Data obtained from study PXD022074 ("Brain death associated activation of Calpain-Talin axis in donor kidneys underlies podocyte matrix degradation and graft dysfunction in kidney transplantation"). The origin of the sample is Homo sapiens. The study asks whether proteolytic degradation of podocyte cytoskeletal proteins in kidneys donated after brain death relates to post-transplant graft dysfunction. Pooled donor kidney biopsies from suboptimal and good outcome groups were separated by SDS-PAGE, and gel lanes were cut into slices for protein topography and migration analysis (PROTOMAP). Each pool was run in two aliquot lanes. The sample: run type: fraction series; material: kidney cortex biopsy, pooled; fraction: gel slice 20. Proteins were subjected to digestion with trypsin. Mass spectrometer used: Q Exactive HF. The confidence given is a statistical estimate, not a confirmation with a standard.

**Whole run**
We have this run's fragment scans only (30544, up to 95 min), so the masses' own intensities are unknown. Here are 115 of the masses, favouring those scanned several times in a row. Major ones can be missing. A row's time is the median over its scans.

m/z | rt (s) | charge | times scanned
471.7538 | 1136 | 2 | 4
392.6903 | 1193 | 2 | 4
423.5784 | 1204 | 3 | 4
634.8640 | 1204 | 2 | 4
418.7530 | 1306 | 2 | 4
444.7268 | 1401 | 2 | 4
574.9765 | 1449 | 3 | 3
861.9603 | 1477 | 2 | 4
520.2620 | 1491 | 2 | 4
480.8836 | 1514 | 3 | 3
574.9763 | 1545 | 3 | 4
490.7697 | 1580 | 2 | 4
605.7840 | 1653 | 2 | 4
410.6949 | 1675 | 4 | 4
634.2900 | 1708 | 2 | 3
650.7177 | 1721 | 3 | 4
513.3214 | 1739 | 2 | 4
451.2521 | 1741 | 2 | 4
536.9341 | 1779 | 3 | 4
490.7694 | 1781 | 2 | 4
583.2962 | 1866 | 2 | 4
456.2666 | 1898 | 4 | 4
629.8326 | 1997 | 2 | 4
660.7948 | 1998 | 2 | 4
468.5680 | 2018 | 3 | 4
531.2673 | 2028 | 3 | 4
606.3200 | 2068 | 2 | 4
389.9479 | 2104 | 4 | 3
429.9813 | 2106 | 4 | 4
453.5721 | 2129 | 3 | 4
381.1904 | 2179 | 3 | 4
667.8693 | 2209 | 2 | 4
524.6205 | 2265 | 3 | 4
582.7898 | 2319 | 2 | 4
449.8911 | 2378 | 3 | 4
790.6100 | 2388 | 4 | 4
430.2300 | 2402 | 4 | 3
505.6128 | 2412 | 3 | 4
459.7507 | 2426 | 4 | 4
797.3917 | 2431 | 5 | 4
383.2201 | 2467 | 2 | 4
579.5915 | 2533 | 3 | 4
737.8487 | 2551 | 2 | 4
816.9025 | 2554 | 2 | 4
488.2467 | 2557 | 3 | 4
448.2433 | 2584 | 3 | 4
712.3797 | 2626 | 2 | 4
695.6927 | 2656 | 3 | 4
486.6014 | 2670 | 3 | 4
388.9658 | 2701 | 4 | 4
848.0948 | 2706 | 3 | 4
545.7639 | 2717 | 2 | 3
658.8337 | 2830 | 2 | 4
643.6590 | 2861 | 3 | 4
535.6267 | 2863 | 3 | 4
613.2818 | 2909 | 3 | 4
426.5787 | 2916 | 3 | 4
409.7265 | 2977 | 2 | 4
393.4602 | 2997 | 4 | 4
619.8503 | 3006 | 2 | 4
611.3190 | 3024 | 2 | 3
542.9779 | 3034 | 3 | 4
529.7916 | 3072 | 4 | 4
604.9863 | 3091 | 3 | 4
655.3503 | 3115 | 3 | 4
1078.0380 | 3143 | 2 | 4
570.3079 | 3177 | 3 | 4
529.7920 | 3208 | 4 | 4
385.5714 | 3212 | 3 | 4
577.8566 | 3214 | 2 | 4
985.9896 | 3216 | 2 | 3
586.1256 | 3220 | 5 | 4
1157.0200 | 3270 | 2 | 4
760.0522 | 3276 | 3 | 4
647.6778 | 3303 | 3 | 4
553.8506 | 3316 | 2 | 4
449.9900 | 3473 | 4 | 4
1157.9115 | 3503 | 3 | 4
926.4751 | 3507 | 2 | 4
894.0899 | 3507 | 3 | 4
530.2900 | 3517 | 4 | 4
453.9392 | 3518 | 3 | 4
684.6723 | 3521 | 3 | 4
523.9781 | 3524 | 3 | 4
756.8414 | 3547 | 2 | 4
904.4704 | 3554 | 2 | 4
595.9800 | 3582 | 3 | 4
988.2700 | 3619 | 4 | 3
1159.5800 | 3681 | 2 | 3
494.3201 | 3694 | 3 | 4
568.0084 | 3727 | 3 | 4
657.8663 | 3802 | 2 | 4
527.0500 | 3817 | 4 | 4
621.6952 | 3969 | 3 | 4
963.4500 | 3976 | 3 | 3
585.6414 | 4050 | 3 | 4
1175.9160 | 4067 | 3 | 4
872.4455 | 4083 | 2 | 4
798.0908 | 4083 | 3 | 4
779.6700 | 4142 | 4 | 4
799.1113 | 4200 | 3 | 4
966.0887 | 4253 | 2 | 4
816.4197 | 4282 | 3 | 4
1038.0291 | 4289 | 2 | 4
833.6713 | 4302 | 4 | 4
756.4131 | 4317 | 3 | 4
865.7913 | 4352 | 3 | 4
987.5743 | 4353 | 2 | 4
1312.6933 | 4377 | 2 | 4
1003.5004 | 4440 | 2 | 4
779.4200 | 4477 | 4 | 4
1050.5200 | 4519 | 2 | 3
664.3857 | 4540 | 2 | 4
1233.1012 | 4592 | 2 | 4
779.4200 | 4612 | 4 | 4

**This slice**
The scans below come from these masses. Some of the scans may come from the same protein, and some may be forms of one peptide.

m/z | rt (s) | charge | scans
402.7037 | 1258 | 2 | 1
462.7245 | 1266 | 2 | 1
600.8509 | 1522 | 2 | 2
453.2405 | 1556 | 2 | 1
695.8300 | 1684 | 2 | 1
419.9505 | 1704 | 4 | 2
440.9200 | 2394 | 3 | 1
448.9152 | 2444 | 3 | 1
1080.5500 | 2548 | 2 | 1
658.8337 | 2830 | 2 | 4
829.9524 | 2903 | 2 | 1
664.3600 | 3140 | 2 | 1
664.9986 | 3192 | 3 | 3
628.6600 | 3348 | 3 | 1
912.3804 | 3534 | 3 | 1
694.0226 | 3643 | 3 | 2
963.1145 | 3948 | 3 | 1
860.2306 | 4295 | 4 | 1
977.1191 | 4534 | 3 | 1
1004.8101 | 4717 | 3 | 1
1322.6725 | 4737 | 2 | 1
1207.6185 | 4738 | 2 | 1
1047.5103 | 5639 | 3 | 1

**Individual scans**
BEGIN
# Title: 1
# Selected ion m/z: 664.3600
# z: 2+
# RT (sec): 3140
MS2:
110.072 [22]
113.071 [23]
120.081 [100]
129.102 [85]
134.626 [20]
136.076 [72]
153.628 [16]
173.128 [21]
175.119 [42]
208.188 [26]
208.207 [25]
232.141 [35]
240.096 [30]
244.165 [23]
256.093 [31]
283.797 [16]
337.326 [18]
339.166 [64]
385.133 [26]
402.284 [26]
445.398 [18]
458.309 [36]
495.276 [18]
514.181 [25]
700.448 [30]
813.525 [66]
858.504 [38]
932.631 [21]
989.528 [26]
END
Fragment ions: 175.119 y1; 402.284 y3; 858.504 y7; 495.276 y8(2+); 240.096 b2; 339.166 b3
Peptide call: (pyro)-QQVMDEVIKVR (good, 90%)
Protein: Mitochondrial calcium uniporter regulator 1 (MCUR1, Q96AQ8)

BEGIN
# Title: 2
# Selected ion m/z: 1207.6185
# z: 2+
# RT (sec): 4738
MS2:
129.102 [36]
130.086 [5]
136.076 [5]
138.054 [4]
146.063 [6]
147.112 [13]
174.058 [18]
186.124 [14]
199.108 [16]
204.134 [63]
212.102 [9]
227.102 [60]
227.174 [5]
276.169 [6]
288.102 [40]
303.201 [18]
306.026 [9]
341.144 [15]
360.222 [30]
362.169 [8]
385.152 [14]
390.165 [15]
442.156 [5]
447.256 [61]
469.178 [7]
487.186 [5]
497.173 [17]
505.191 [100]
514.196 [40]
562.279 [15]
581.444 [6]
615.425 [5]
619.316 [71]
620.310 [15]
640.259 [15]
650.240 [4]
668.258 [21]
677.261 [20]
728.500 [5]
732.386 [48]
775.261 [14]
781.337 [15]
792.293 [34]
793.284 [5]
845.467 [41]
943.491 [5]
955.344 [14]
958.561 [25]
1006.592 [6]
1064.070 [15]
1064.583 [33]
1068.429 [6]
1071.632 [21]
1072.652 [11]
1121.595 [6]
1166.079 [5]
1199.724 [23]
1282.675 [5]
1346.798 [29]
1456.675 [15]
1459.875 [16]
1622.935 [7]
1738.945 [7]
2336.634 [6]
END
Fragment ions: 147.112 y1; 204.134 y2; 303.201 y3; 360.222 y4; 447.256 y5; 562.279 y6; 732.386 y8; 845.467 y9; 958.561 y10; 1071.632 y11; 1199.724 y12; 1346.798 y13; 1459.875 y14; 1622.935 y15; 1064.070 y19(2+); 174.058 b1; 288.102 b2; 385.152 b3; 514.196 b4; 677.261 b5; 792.293 b6; 955.344 b7; 1068.429 b8; 1456.675 b11; 129.102 y1-H2O; 130.086 y1-NH3; 186.124 y2-H2O; 497.173 b4-NH3; 775.261 b6-NH3; 146.063 a1; 199.108 PE-CO internal; 212.102 NP internal; 227.102 PE internal; 227.174 LL internal; 276.169 FK internal; 341.144 NPE internal; 390.165 PEY internal; 442.156 YDY internal; 505.191 PEYD internal; 668.258 PEYDY internal; 781.337 PEYDYL internal; 136.076 imm Y
Peptide call: (ac)-MNPEYDYLFKLLLIGDSGVGK (firm, 99%)
Protein: Ras-related protein Rab-1A (RAB1A, P62820) (or a close relative)

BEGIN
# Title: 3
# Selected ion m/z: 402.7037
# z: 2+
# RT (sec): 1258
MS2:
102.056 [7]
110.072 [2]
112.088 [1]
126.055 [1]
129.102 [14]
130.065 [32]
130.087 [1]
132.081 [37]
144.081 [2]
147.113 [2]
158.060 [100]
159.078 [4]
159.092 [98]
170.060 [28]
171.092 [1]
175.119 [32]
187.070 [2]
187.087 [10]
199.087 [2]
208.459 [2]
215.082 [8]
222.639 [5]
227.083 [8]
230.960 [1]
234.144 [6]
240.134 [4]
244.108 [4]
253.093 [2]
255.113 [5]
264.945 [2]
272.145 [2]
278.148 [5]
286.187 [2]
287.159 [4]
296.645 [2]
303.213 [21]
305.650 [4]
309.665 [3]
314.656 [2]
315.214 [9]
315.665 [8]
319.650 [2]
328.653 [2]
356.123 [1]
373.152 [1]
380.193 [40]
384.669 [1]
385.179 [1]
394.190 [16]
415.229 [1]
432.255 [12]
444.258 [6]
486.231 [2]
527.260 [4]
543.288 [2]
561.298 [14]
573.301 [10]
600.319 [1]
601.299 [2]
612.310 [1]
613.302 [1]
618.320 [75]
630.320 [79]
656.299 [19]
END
Fragment ions: 175.119 y1; 432.255 y4; 561.298 y5; 618.320 y6; 309.665 y6(2+); 244.108 b2; 373.152 b3; 415.229 y4-NH3; 543.288 y5-H2O; 272.145 y5-H2O(2+); 601.299 y6-NH3; 394.190 parent-NH3(2+); 102.056 imm E; 112.088 imm R-NH3; 159.092 imm W
Peptide call: WGEVTGR (good, 90%)
Protein: Isoform 1 of F-box/LRR-repeat protein 18 (FBXL18, Q96ME1-1) (or a close relative)

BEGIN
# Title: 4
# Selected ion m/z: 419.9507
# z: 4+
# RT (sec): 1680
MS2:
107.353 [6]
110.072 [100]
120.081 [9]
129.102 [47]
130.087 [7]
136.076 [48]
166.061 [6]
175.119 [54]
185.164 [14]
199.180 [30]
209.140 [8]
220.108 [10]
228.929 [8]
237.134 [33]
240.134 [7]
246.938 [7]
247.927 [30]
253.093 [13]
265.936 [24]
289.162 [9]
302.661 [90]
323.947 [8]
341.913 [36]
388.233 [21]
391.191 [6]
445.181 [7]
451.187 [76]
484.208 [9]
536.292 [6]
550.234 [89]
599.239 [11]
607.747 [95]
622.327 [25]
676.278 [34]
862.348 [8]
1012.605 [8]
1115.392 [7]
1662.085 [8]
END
Fragment ions: 175.119 y1; 391.191 y3; 302.661 y5(2+); 550.234 y9(2+); 607.747 y10(2+); 676.278 y11(2+); 451.187 y11(3+); 484.208 y12(3+); 862.348 y7-NH3; 599.239 y10-NH3(2+); 199.180 a2; 209.140 VH-CO internal; 237.134 VH internal; 253.093 HN(deam) internal; 110.072 imm H; 136.076 imm Y
Peptide call: LIVHN(deam)GYC(cam)DGRSER (firm, 99%)
Protein: Retinol-binding protein 4 (RBP4, P02753)

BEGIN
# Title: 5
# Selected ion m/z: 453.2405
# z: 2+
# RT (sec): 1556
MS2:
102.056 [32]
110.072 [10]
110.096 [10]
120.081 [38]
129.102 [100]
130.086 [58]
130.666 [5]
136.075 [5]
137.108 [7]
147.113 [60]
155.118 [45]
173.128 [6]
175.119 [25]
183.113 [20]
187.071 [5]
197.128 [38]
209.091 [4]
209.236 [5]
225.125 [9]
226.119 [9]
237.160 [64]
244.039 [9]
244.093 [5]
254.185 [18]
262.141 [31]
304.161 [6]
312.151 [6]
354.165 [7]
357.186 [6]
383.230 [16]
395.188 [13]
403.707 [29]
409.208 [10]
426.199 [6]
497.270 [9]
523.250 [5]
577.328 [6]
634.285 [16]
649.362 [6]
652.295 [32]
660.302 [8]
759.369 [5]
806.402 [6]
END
Fragment ions: no ion series assigned
Peptide call: no peptide assigned

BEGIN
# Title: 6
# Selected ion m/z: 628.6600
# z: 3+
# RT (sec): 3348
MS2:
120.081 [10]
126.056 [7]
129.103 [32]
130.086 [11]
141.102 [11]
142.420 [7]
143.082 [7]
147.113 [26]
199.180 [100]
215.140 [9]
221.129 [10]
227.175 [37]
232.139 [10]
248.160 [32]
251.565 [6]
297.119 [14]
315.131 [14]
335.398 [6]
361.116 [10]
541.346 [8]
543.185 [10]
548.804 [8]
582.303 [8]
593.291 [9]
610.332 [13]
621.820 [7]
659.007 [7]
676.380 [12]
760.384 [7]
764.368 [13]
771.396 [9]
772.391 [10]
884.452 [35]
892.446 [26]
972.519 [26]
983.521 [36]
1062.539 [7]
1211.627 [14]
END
Fragment ions: 147.113 y1; 248.160 y2; 593.291 y5; 884.452 y7; 983.521 y8; 548.804 y9(2+); 1211.627 y10; 764.368 y13(2+); 227.175 b2; 129.103 y1-H2O; 130.086 y1-NH3; 199.180 a2; 297.119 EAN-H2O internal; 315.131 EAN internal; 361.116 NMD internal
Peptide call: ILEANMDIVYKDMVTK isolated at M+1 (firm, 98%)
Protein: Mitochondrial calcium uniporter regulator 1 (MCUR1, Q96AQ8)

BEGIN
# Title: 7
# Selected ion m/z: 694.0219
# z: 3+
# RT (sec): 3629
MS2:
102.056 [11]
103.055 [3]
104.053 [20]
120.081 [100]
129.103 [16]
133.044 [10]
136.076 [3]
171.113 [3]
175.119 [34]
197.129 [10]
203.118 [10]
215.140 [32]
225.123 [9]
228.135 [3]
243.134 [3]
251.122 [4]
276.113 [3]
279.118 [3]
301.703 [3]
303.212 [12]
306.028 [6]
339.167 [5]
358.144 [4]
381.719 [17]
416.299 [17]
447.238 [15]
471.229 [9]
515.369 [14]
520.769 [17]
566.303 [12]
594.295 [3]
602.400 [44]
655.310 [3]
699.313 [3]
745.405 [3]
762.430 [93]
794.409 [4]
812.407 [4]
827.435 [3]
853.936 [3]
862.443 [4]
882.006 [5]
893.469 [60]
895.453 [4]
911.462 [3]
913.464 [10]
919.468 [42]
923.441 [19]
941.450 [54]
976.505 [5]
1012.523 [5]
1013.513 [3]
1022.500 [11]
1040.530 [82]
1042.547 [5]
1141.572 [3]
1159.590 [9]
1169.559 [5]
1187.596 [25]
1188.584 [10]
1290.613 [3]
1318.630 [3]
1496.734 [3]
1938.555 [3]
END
Fragment ions: 175.119 y1; 303.212 y2; 416.299 y3; 515.369 y4; 602.400 y5; 301.703 y5(2+); 762.430 y6; 381.719 y6(2+); 893.469 y7; 447.238 y7(2+); 1496.734 y12; 862.443 y14(2+); 919.468 y15(2+); 243.134 b2; 812.407 b7; 941.450 b8; 471.229 b8(2+); 1040.530 b9; 520.769 b9(2+); 1187.596 b10; 594.295 b10(2+); 1318.630 b11; 745.405 y6-NH3; 853.936 y14-NH3(2+); 225.123 b2-H2O; 339.167 b3-H2O; 566.303 b5-H2O; 794.409 b7-H2O; 923.441 b8-H2O; 1022.500 b9-H2O; 102.056 a1; 215.140 a2; 913.464 a8; 1012.523 a9; 1159.590 a10; 228.135 LN internal; 251.122 FM-CO internal; 279.118 FM internal; 358.144 PME internal; 104.053 imm M; 120.081 imm F; 133.044 imm C(cam)
Peptide call: ELNARPMEVFMC(cam)SVLKR (firm, 99%)
Protein: Small COPII coat GTPase SAR1A (SAR1A, Q9NR31)

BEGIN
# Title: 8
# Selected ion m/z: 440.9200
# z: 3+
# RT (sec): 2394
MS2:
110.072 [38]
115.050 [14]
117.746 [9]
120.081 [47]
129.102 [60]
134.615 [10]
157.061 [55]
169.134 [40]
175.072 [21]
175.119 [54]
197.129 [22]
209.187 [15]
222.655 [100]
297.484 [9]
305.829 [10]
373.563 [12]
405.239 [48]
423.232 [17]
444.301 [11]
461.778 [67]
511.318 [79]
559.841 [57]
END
Fragment ions: 175.119 y1; 444.301 y3; 222.655 y3(2+); 405.239 y6(2+); 461.778 y7(2+); 511.318 y8(2+); 559.841 y9(2+); 373.563 y9(3+); 175.072 a2; 169.134 PV-CO internal; 197.129 PV internal; 110.072 imm H
Peptide call: SDPVLHIDLRR (firm, 99%)
Protein: Phosphopantothenoylcysteine decarboxylase (PPCDC, Q96CD2)

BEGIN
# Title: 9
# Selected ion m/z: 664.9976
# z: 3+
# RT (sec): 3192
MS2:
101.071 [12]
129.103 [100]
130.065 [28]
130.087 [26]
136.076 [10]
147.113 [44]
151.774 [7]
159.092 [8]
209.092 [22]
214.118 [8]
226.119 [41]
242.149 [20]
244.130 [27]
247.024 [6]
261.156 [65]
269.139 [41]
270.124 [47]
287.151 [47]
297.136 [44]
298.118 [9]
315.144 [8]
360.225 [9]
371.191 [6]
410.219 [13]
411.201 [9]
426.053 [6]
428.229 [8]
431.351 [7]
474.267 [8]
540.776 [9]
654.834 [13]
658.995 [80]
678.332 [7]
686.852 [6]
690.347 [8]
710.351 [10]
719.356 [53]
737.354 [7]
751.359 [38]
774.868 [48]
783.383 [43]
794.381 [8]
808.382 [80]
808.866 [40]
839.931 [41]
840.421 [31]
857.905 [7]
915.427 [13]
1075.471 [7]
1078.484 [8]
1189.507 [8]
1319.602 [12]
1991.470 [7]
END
Fragment ions: 147.113 y1; 261.156 y2; 360.225 y3; 474.267 y4; 690.347 y6; 540.776 y9(2+); 654.834 y11(2+); 719.356 y12(2+); 783.383 y13(2+); 839.931 y14(2+); 315.144 b2; 428.229 b3; 129.103 y1-H2O; 130.087 y1-NH3; 244.130 y2-NH3; 710.351 y12-H2O(2+); 774.868 y13-NH3(2+); 297.136 b2-H2O; 298.118 b2-NH3; 410.219 b3-H2O; 411.201 b3-NH3; 751.359 b12-H2O(2+); 808.382 b13-H2O(2+); 808.866 b13-NH3(2+); 857.905 b14-H2O(2+); 915.427 b15-NH3(2+); 101.071 a1; 287.151 a2; 658.995 parent-H2O(3+); 214.118 NV internal; 242.149 LQ internal; 371.191 LQE internal; 136.076 imm Y; 159.092 imm W
Peptide call: QWLQEIDRYASENVNK (firm, 99%)
Protein: Ras-related protein Rab-1A (RAB1A, P62820) (or a close relative)

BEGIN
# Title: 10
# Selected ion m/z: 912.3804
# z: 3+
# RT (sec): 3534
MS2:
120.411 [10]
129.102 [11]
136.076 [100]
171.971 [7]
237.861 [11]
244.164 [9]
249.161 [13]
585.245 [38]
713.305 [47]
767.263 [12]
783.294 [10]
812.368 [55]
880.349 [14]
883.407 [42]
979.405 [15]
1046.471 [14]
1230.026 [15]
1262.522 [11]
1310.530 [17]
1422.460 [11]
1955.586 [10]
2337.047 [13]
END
Fragment ions: 585.245 y4; 713.305 y5; 812.368 y6; 883.407 y7; 1046.471 y8; 1262.522 y10; 767.263 b6; 880.349 b7; 1310.530 b11; 136.076 imm Y
Peptide call: (ac)-GNDDHWIVDTDYDTYAVQYSC(cam)R (speculative, 25%); or something else (fair, 75%)
Protein: Retinol-binding protein 4 (RBP4, P02753), if the peptide is right

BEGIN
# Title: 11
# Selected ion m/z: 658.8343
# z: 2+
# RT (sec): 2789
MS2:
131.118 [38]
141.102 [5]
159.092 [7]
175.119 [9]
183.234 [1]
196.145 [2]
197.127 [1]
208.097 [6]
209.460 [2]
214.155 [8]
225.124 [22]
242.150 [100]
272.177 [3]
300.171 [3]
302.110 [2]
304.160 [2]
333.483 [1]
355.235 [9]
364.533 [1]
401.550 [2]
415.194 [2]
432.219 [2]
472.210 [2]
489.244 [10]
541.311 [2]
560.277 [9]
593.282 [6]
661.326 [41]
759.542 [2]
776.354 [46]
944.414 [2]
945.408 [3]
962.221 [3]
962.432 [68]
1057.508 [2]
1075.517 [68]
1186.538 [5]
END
Fragment ions: 175.119 y1; 304.160 y2; 432.219 y3; 489.244 y4; 560.277 y5; 661.326 y6; 776.354 y7; 962.432 y8; 1075.517 y9; 242.150 b2; 355.235 b3; 541.311 b4; 415.194 y3-NH3; 472.210 y4-NH3; 944.414 y8-H2O; 945.408 y8-NH3; 1057.508 y9-H2O; 1186.538 y10-NH3; 593.282 y10-H2O(2+); 225.124 b2-NH3; 214.155 a2; 272.177 IW-CO internal; 300.171 IW internal; 159.092 imm W
Peptide call: LQIWDTAGQER (tentative, 45%); or LQLWDTAGQER (tentative, 45%); or IQLWDTAGQER (speculative, 5%)
Mass alone cannot separate the I and L versions.
Protein: Ras-related protein Rab-1A (RAB1A, P62820) (or a close relative)

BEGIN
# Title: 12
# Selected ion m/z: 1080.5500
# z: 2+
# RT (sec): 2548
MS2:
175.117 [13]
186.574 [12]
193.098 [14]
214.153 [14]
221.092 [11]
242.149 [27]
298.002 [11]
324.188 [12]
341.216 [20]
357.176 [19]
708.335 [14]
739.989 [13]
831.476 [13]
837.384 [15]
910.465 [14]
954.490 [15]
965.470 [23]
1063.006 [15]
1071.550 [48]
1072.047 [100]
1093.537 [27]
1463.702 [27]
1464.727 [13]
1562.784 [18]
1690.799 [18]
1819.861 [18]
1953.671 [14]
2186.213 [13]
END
Fragment ions: 175.117 y1; 708.335 y5; 837.384 y6; 965.470 y7; 1093.537 y8; 1463.702 y11; 1562.784 y12; 1819.861 y14; 910.465 y14(2+); 242.149 b2; 341.216 b3; 954.490 b8; 324.188 b3-NH3; 214.153 a2; 1071.550 parent-H2O(2+); 1072.047 parent-NH3(2+); 357.176 VEQ internal
Peptide call: QLVEQVEQIQKEQNYQR (good, 90%)
Protein: Transmembrane emp24 domain-containing protein 9 (TMED9, Q9BVK6)

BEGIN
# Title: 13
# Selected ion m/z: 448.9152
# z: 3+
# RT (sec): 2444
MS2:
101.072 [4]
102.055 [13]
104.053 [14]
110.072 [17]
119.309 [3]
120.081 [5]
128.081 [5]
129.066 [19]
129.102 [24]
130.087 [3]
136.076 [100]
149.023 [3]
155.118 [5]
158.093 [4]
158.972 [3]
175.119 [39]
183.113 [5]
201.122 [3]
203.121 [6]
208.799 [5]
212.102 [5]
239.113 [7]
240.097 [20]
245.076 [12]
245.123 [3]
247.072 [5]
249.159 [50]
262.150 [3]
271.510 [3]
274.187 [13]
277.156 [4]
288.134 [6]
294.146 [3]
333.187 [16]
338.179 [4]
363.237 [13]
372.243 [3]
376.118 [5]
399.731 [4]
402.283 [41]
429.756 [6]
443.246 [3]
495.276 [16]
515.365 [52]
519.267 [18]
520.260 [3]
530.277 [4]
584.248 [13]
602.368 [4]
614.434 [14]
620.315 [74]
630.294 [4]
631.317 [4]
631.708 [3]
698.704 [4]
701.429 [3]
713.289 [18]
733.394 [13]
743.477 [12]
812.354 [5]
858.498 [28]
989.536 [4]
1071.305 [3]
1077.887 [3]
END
Against scan 1, the neutral mass is about 17.02 Da heavier. Recurring here: scan 1's y1, y3, y7 and y8(2+).
Fragment ions: 175.119 y1; 274.187 y2; 402.283 y3; 515.365 y4; 614.434 y5; 743.477 y6; 372.243 y6(2+); 858.498 y7; 429.756 y7(2+); 989.536 y8; 495.276 y8(2+); 158.093 y1-NH3; 363.237 y6-H2O(2+); 239.113 b2-H2O; 240.097 b2-NH3; 338.179 b3-H2O; 584.248 b5-H2O; 713.289 b6-H2O; 812.354 b7-H2O; 101.072 a1; 245.076 DE internal; 247.072 MD internal; 376.118 MDE internal; 102.055 imm E; 104.053 imm M
Peptide call: QQVMDEVIKVR (firm, 99%)
Protein: Mitochondrial calcium uniporter regulator 1 (MCUR1, Q96AQ8)

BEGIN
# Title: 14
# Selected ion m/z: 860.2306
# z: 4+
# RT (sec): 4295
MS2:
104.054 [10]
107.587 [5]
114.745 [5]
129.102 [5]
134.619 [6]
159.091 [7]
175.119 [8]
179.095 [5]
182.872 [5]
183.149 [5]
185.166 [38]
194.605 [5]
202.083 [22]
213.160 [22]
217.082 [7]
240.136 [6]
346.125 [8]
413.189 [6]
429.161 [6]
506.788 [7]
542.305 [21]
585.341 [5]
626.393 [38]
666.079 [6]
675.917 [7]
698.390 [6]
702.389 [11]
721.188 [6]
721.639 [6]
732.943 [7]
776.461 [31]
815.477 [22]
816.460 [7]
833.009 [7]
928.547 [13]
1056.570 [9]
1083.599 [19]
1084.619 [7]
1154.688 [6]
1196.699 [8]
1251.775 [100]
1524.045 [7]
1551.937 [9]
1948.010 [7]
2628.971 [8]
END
Fragment ions: 175.119 y1; 702.389 y6; 815.477 y7; 928.547 y8; 1251.775 y11; 626.393 y11(2+); 675.917 y12(2+); 732.943 y13(2+); 1551.937 y14; 776.461 y14(2+); 833.009 y15(2+); 213.160 b2; 506.788 b9(2+); 1083.599 b10; 542.305 b10(2+); 1196.699 b11; 185.166 a2; 202.083 SN internal; 217.082 ES internal; 346.125 TDE internal; 104.054 imm M
Peptide call: LVESKVELNALMTDETISNVPILILGNKIDR (good, 90%)
Protein: Small COPII coat GTPase SAR1A (SAR1A, Q9NR31)

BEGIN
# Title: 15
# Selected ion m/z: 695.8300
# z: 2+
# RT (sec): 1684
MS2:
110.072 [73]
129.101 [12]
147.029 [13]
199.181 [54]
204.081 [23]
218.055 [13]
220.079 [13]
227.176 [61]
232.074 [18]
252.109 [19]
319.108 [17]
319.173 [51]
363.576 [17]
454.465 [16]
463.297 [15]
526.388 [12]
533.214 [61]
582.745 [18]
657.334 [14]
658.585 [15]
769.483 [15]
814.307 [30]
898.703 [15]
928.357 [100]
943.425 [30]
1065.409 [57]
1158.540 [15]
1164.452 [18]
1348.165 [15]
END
Fragment ions: 319.173 y3; 814.307 y7; 928.357 y8; 1065.409 y9; 533.214 y9(2+); 582.745 y10(2+); 227.176 b2; 463.297 b4; 199.181 a2; 252.109 HN internal; 110.072 imm H
Peptide call: LIVHNGYC(cam)DGRS (good, 90%)
Protein: Retinol-binding protein 4 (RBP4, P02753)

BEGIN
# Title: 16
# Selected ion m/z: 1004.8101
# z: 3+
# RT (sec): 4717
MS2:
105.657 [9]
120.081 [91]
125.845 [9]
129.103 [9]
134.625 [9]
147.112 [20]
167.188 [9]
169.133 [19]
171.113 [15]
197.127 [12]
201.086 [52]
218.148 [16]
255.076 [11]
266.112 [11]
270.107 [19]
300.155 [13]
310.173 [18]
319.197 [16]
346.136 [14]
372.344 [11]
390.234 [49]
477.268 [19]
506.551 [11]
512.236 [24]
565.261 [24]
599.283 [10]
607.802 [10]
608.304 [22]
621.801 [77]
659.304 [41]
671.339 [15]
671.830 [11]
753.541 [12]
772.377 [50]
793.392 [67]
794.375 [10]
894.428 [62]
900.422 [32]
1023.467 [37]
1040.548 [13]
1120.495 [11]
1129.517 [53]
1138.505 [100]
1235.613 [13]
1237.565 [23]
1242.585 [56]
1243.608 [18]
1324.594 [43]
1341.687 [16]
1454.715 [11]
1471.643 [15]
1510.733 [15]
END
Fragment ions: 147.112 y1; 218.148 y2; 319.197 y3; 390.234 y4; 477.268 y5; 608.304 y6; 793.392 y8; 894.428 y9; 1023.467 y10; 1138.505 y11; 1237.565 y12; 1324.594 y13; 512.236 b5; 659.304 b6; 772.377 b7; 1129.517 b10; 1242.585 b11; 1341.687 b12; 129.103 y1-H2O; 1120.495 y11-H2O; 171.113 GL internal; 201.086 AE internal; 300.155 EGL internal; 120.081 imm F
Peptide call: DPEGLFLQDNIVAEFSVDETGQMSATAK (firm, 98%)
Protein: Retinol-binding protein 4 (RBP4, P02753)

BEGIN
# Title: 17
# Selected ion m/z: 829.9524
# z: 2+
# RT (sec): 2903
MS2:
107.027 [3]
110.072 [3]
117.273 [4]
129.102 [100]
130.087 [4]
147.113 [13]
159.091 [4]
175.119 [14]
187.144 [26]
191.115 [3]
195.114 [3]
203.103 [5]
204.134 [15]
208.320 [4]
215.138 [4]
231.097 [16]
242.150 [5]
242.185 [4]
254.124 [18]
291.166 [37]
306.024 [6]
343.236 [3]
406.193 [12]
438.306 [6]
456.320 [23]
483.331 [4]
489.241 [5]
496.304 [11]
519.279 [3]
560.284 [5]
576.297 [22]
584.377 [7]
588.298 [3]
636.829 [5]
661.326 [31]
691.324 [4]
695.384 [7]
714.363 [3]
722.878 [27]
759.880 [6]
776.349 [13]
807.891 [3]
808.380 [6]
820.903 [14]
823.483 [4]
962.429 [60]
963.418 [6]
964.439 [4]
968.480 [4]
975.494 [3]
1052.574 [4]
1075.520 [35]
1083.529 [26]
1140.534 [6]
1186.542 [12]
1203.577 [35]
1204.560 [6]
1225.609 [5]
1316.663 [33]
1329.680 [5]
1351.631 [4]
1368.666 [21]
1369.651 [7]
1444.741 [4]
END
Fragment ions: 175.119 y1; 489.241 y4; 560.284 y5; 661.326 y6; 776.349 y7; 962.429 y8; 1075.520 y9; 1203.577 y10; 1316.663 y11; 1444.741 y12; 722.878 y12(2+); 215.138 b2; 343.236 b3; 456.320 b4; 584.377 b5; 1186.542 y10-NH3; 714.363 y12-NH3(2+); 438.306 b4-H2O; 187.144 a2; 242.150 LQ internal; 242.185 IK internal; 483.331 IKLQ internal; 159.091 imm W
Peptide call: TIKLQIWDTAGQER (good, 90%)
Protein: Ras-related protein Rab-1A (RAB1A, P62820) (or a close relative)

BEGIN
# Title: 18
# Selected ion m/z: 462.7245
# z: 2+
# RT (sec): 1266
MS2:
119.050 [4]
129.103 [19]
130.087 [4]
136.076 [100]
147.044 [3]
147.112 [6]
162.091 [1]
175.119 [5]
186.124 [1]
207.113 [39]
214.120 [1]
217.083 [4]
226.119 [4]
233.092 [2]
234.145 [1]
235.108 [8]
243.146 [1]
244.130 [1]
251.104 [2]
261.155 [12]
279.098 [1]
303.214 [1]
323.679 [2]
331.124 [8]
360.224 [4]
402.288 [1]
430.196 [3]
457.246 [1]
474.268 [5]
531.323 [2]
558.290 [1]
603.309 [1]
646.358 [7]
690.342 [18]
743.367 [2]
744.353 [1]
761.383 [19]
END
Against scan 9, this peptide measures about 1068.54 Da lighter. Shared peaks include scan 9's y1, y2, y3, y4 and y6.
Fragment ions: 147.112 y1; 261.155 y2; 360.224 y3; 474.268 y4; 603.309 y5; 690.342 y6; 761.383 y7; 235.108 b2; 129.103 y1-H2O; 130.087 y1-NH3; 243.146 y2-H2O; 244.130 y2-NH3; 457.246 y4-NH3; 743.367 y7-H2O; 744.353 y7-NH3; 207.113 a2; 186.124 NV-CO internal; 214.120 NV internal; 217.083 SE internal; 331.124 SEN internal; 430.196 SENV internal; 136.076 imm Y
Peptide call: YASENVNK (firm, 99%)
Protein: Ras-related protein Rab-1A (RAB1A, P62820) (or a close relative)

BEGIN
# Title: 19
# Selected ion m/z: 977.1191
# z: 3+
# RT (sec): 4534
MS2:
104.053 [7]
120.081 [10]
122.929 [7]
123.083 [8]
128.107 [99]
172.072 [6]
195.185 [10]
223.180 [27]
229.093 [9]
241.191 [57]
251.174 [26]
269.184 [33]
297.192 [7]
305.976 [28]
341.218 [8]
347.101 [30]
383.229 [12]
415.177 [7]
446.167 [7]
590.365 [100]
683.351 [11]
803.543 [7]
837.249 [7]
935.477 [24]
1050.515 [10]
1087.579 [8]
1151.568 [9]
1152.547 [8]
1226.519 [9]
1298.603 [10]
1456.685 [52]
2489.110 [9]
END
Fragment ions: 590.365 y5; 935.477 y8; 1050.515 y9; 1151.568 y10; 1298.603 y11; 1456.685 y13; 269.184 b2; 383.229 b3; 683.351 b5; 251.174 b2-H2O; 1226.519 b10-NH3; 128.107 a1; 241.191 a2; 229.093 NN internal; 297.192 PAK internal; 347.101 C(cam)AD internal; 446.167 DVC(cam)A internal; 104.053 imm M; 120.081 imm F
Peptide call: (ac)-LLNNWDVC(cam)ADMVGTFTDTEDPAKFK (speculative, 35%); or something else (fair, 65%)
Protein: Retinol-binding protein 4 (RBP4, P02753), if the peptide is right

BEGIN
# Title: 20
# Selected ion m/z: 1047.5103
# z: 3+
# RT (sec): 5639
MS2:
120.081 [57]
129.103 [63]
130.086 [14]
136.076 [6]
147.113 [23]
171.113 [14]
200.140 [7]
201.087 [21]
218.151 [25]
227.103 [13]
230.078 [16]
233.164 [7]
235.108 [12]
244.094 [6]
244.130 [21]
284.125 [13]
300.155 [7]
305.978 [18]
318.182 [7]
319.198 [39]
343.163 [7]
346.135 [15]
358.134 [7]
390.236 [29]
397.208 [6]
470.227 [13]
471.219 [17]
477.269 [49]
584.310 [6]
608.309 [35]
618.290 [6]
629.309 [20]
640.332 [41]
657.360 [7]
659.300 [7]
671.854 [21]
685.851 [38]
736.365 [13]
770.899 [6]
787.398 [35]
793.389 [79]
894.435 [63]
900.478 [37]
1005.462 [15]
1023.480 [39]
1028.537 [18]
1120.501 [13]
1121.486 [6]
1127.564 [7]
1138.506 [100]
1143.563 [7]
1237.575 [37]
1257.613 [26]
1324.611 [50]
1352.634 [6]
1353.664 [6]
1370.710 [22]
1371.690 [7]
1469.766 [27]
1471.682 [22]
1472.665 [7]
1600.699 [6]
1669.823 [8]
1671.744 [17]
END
Relative to scan 16, the neutral mass is about 128.10 Da heavier. Shared peaks include scan 16's y5, y6, y8, y9, y10, y11, y12 and y13. Moved by the same mass: that scan's b5 to 640.332 (b6 here), b6 to 787.398 (b7 here), b7 to 900.478 (b8 here), b10 to 1257.613 (b11 here), b11 to 1370.710 (b12 here).
Fragment ions: 147.113 y1; 218.151 y2; 319.198 y3; 390.236 y4; 477.269 y5; 608.309 y6; 736.365 y7; 793.389 y8; 894.435 y9; 1023.480 y10; 1138.506 y11; 1237.575 y12; 1324.611 y13; 1471.682 y14; 1671.744 y16; 244.130 b2; 470.227 b4; 640.332 b6; 787.398 b7; 900.478 b8; 1028.537 b9; 1143.563 b10; 1257.613 b11; 629.309 b11(2+); 1370.710 b12; 685.851 b12(2+); 1469.766 b13; 770.899 b14(2+); 129.103 y1-H2O; 130.086 y1-NH3; 200.140 y2-H2O; 1005.462 y10-H2O; 1120.501 y11-H2O; 1121.486 y11-NH3; 227.103 b2-NH3; 1353.664 b12-NH3; 171.113 GL internal; 201.087 AE internal; 230.078 DN internal; 235.108 FS internal; 244.094 QD internal; 284.125 PEG internal; 300.155 EGL internal; 318.182 GLF internal; 343.163 DNI internal; 358.134 QDN internal; 397.208 PEGL internal; 471.219 LQDN internal; 657.360 PEGLFL internal; 120.081 imm F
Peptide call: KDPEGLFLQDNIVAEFSVDETGQMSATAK (firm, 99%)
Protein: Retinol-binding protein 4 (RBP4, P02753)

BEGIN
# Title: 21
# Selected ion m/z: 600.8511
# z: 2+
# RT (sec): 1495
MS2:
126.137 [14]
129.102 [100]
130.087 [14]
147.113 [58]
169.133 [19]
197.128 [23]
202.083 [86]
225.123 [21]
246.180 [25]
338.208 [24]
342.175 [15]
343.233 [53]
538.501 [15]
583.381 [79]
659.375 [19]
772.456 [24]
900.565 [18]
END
Fragment ions: 147.113 y1; 246.180 y2; 343.233 y3; 659.375 y6; 772.456 y7; 900.565 y8; 202.083 b2; 129.102 y1-H2O; 130.087 y1-NH3; 169.133 PV-CO internal; 197.128 PV internal
Peptide call: SNVKIQSTPVK (firm, 99%)
Protein: Ras-related protein Rab-1A (RAB1A, P62820)

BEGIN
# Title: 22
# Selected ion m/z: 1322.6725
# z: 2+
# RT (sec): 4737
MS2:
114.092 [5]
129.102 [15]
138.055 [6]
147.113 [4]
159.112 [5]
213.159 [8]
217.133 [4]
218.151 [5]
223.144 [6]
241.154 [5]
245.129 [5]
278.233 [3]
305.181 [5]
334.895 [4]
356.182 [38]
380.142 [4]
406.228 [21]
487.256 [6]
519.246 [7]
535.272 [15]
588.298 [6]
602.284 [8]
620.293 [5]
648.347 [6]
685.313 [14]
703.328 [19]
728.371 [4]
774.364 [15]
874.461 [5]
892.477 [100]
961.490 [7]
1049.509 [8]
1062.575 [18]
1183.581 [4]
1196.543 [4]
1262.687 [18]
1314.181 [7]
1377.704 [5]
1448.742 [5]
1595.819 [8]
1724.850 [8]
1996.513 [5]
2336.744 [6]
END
Fragment ions: 147.113 y1; 218.151 y2; 305.181 y3; 406.228 y4; 535.272 y5; 648.347 y6; 892.477 y8; 1062.575 y10; 1262.687 y12; 1377.704 y13; 1448.742 y14; 1595.819 y15; 1724.850 y16; 241.154 b2; 356.182 b3; 519.246 b4; 620.293 b5; 1049.509 b9; 129.102 y1-H2O; 874.461 y8-H2O; 223.144 b2-H2O; 602.284 b5-H2O; 703.328 b6-H2O; 774.364 b7-H2O; 114.092 a1; 213.159 a2; 1314.181 parent-NH3(2+); 217.133 PF-CO internal; 245.129 PF internal; 380.142 DYT internal; 487.256 PFLE internal; 588.298 PFLET internal
Peptide call: (ac)-VVDYTTAKEFADSLGIPFLETSAK (good, 90%)
Protein: Ras-related protein Rab-1A (RAB1A, P62820)

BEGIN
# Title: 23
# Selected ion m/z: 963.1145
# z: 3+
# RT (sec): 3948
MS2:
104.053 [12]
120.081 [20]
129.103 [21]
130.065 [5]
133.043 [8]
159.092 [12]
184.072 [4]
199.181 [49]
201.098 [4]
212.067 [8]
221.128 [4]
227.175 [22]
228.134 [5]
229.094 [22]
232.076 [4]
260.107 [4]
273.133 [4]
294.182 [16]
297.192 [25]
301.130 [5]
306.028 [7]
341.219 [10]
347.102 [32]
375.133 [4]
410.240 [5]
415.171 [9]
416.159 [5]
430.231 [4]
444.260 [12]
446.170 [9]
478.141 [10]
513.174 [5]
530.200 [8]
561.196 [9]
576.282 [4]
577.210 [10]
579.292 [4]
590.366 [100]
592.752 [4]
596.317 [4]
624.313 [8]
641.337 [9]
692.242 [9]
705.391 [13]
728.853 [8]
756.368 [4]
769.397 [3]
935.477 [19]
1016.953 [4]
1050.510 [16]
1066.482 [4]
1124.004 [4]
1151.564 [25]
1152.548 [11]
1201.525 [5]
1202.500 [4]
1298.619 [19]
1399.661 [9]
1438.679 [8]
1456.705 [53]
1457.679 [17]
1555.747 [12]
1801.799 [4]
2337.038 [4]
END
Fragment ions: 294.182 y2; 590.366 y5; 705.391 y6; 935.477 y8; 1050.510 y9; 1151.564 y10; 576.282 y10(2+); 1298.619 y11; 1399.661 y12; 1456.705 y13; 728.853 y13(2+); 1555.747 y14; 1801.799 y16; 1016.953 y18(2+); 1066.482 y19(2+); 1124.004 y20(2+); 227.175 b2; 341.219 b3; 641.337 b5; 756.368 b6; 1201.525 b10; 129.103 y1-H2O; 1438.679 y13-H2O; 624.313 b5-NH3; 199.181 a2; 201.098 NN-CO internal; 228.134 LN internal; 229.094 NN internal; 232.076 C(cam)A internal; 260.107 VC(cam) internal; 273.133 NW-CO internal; 297.192 PAK internal; 301.130 NW internal; 347.102 C(cam)AD internal; 375.133 DVC(cam) internal; 415.171 NNW internal; 416.159 NWD internal; 444.260 PAKF internal; 446.170 DVC(cam)A internal; 478.141 C(cam)ADM internal; 530.200 NNWD internal; 104.053 imm M; 120.081 imm F; 133.043 imm C(cam); 159.092 imm W
Peptide call: LLNNWDVC(cam)ADMVGTFTDTEDPAKFK (firm, 99%)
Protein: Retinol-binding protein 4 (RBP4, P02753)

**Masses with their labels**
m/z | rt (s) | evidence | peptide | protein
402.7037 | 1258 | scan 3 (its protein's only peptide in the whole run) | WGEVTGR | FBXL18 (or a close relative) (rests on one peptide)
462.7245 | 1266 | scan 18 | YASENVNK | RAB1A (or a close relative)
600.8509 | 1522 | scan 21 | SNVKIQSTPVK | RAB1A
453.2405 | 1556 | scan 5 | unlabelled | -
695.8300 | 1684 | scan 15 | LIVHNGYC(cam)DGRS | RBP4
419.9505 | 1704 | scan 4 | LIVHN(deam)GYC(cam)DGRSER | RBP4
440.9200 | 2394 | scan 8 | SDPVLHIDLRR | PPCDC
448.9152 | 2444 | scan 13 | QQVMDEVIKVR | MCUR1
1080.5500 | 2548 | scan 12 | QLVEQVEQIQKEQNYQR | TMED9
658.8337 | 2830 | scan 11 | LQIWDTAGQER (I or L uncertain) | RAB1A (or a close relative)
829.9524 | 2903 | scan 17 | TIKLQIWDTAGQER | RAB1A (or a close relative)
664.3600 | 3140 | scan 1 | (pyro)-QQVMDEVIKVR | MCUR1
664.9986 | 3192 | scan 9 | QWLQEIDRYASENVNK | RAB1A (or a close relative)
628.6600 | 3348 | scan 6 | ILEANMDIVYKDMVTK isolated at M+1 | MCUR1
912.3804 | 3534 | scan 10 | (ac)-GNDDHWIVDTDYDTYAVQYSC(cam)R (only a guess) | RBP4, if the peptide is right
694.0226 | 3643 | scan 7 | ELNARPMEVFMC(cam)SVLKR | SAR1A
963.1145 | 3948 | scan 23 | LLNNWDVC(cam)ADMVGTFTDTEDPAKFK | RBP4
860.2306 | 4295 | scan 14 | LVESKVELNALMTDETISNVPILILGNKIDR | SAR1A
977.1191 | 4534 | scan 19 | (ac)-LLNNWDVC(cam)ADMVGTFTDTEDPAKFK (only a guess) | RBP4, if the peptide is right
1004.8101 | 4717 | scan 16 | DPEGLFLQDNIVAEFSVDETGQMSATAK | RBP4
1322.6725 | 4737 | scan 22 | (ac)-VVDYTTAKEFADSLGIPFLETSAK | RAB1A
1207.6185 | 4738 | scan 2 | (ac)-MNPEYDYLFKLLLIGDSGVGK | RAB1A (or a close relative)
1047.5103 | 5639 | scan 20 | KDPEGLFLQDNIVAEFSVDETGQMSATAK | RBP4

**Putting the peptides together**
- Scans 1, 6 and 13: 2 peptides of Mitochondrial calcium uniporter regulator 1 (MCUR1, Q96AQ8). These scans cover residues 195-210 and 258-268 of its 359 residues.
- Scans 2, 9, 11, 17, 18, 21 and 22: 7 peptides of Ras-related protein Rab-1A (RAB1A, P62820). These scans cover residues 4-24, 59-72, 104-119, 133-156 and 188-198 of its 205 residues. 5 of the peptides could also come from a close relative.
- Scans 4, 15, 16, 20 and 23: 5 peptides of Retinol-binding protein 4 (RBP4, P02753). These scans cover residues 48-76, 81-105 and 185-198 of its 201 residues. Scans 10 and 19 may belong here too.
- Scans 7 and 14: 2 peptides of Small COPII coat GTPase SAR1A (SAR1A, Q9NR31). These scans cover residues 108-138 and 167-183 of its 198 residues.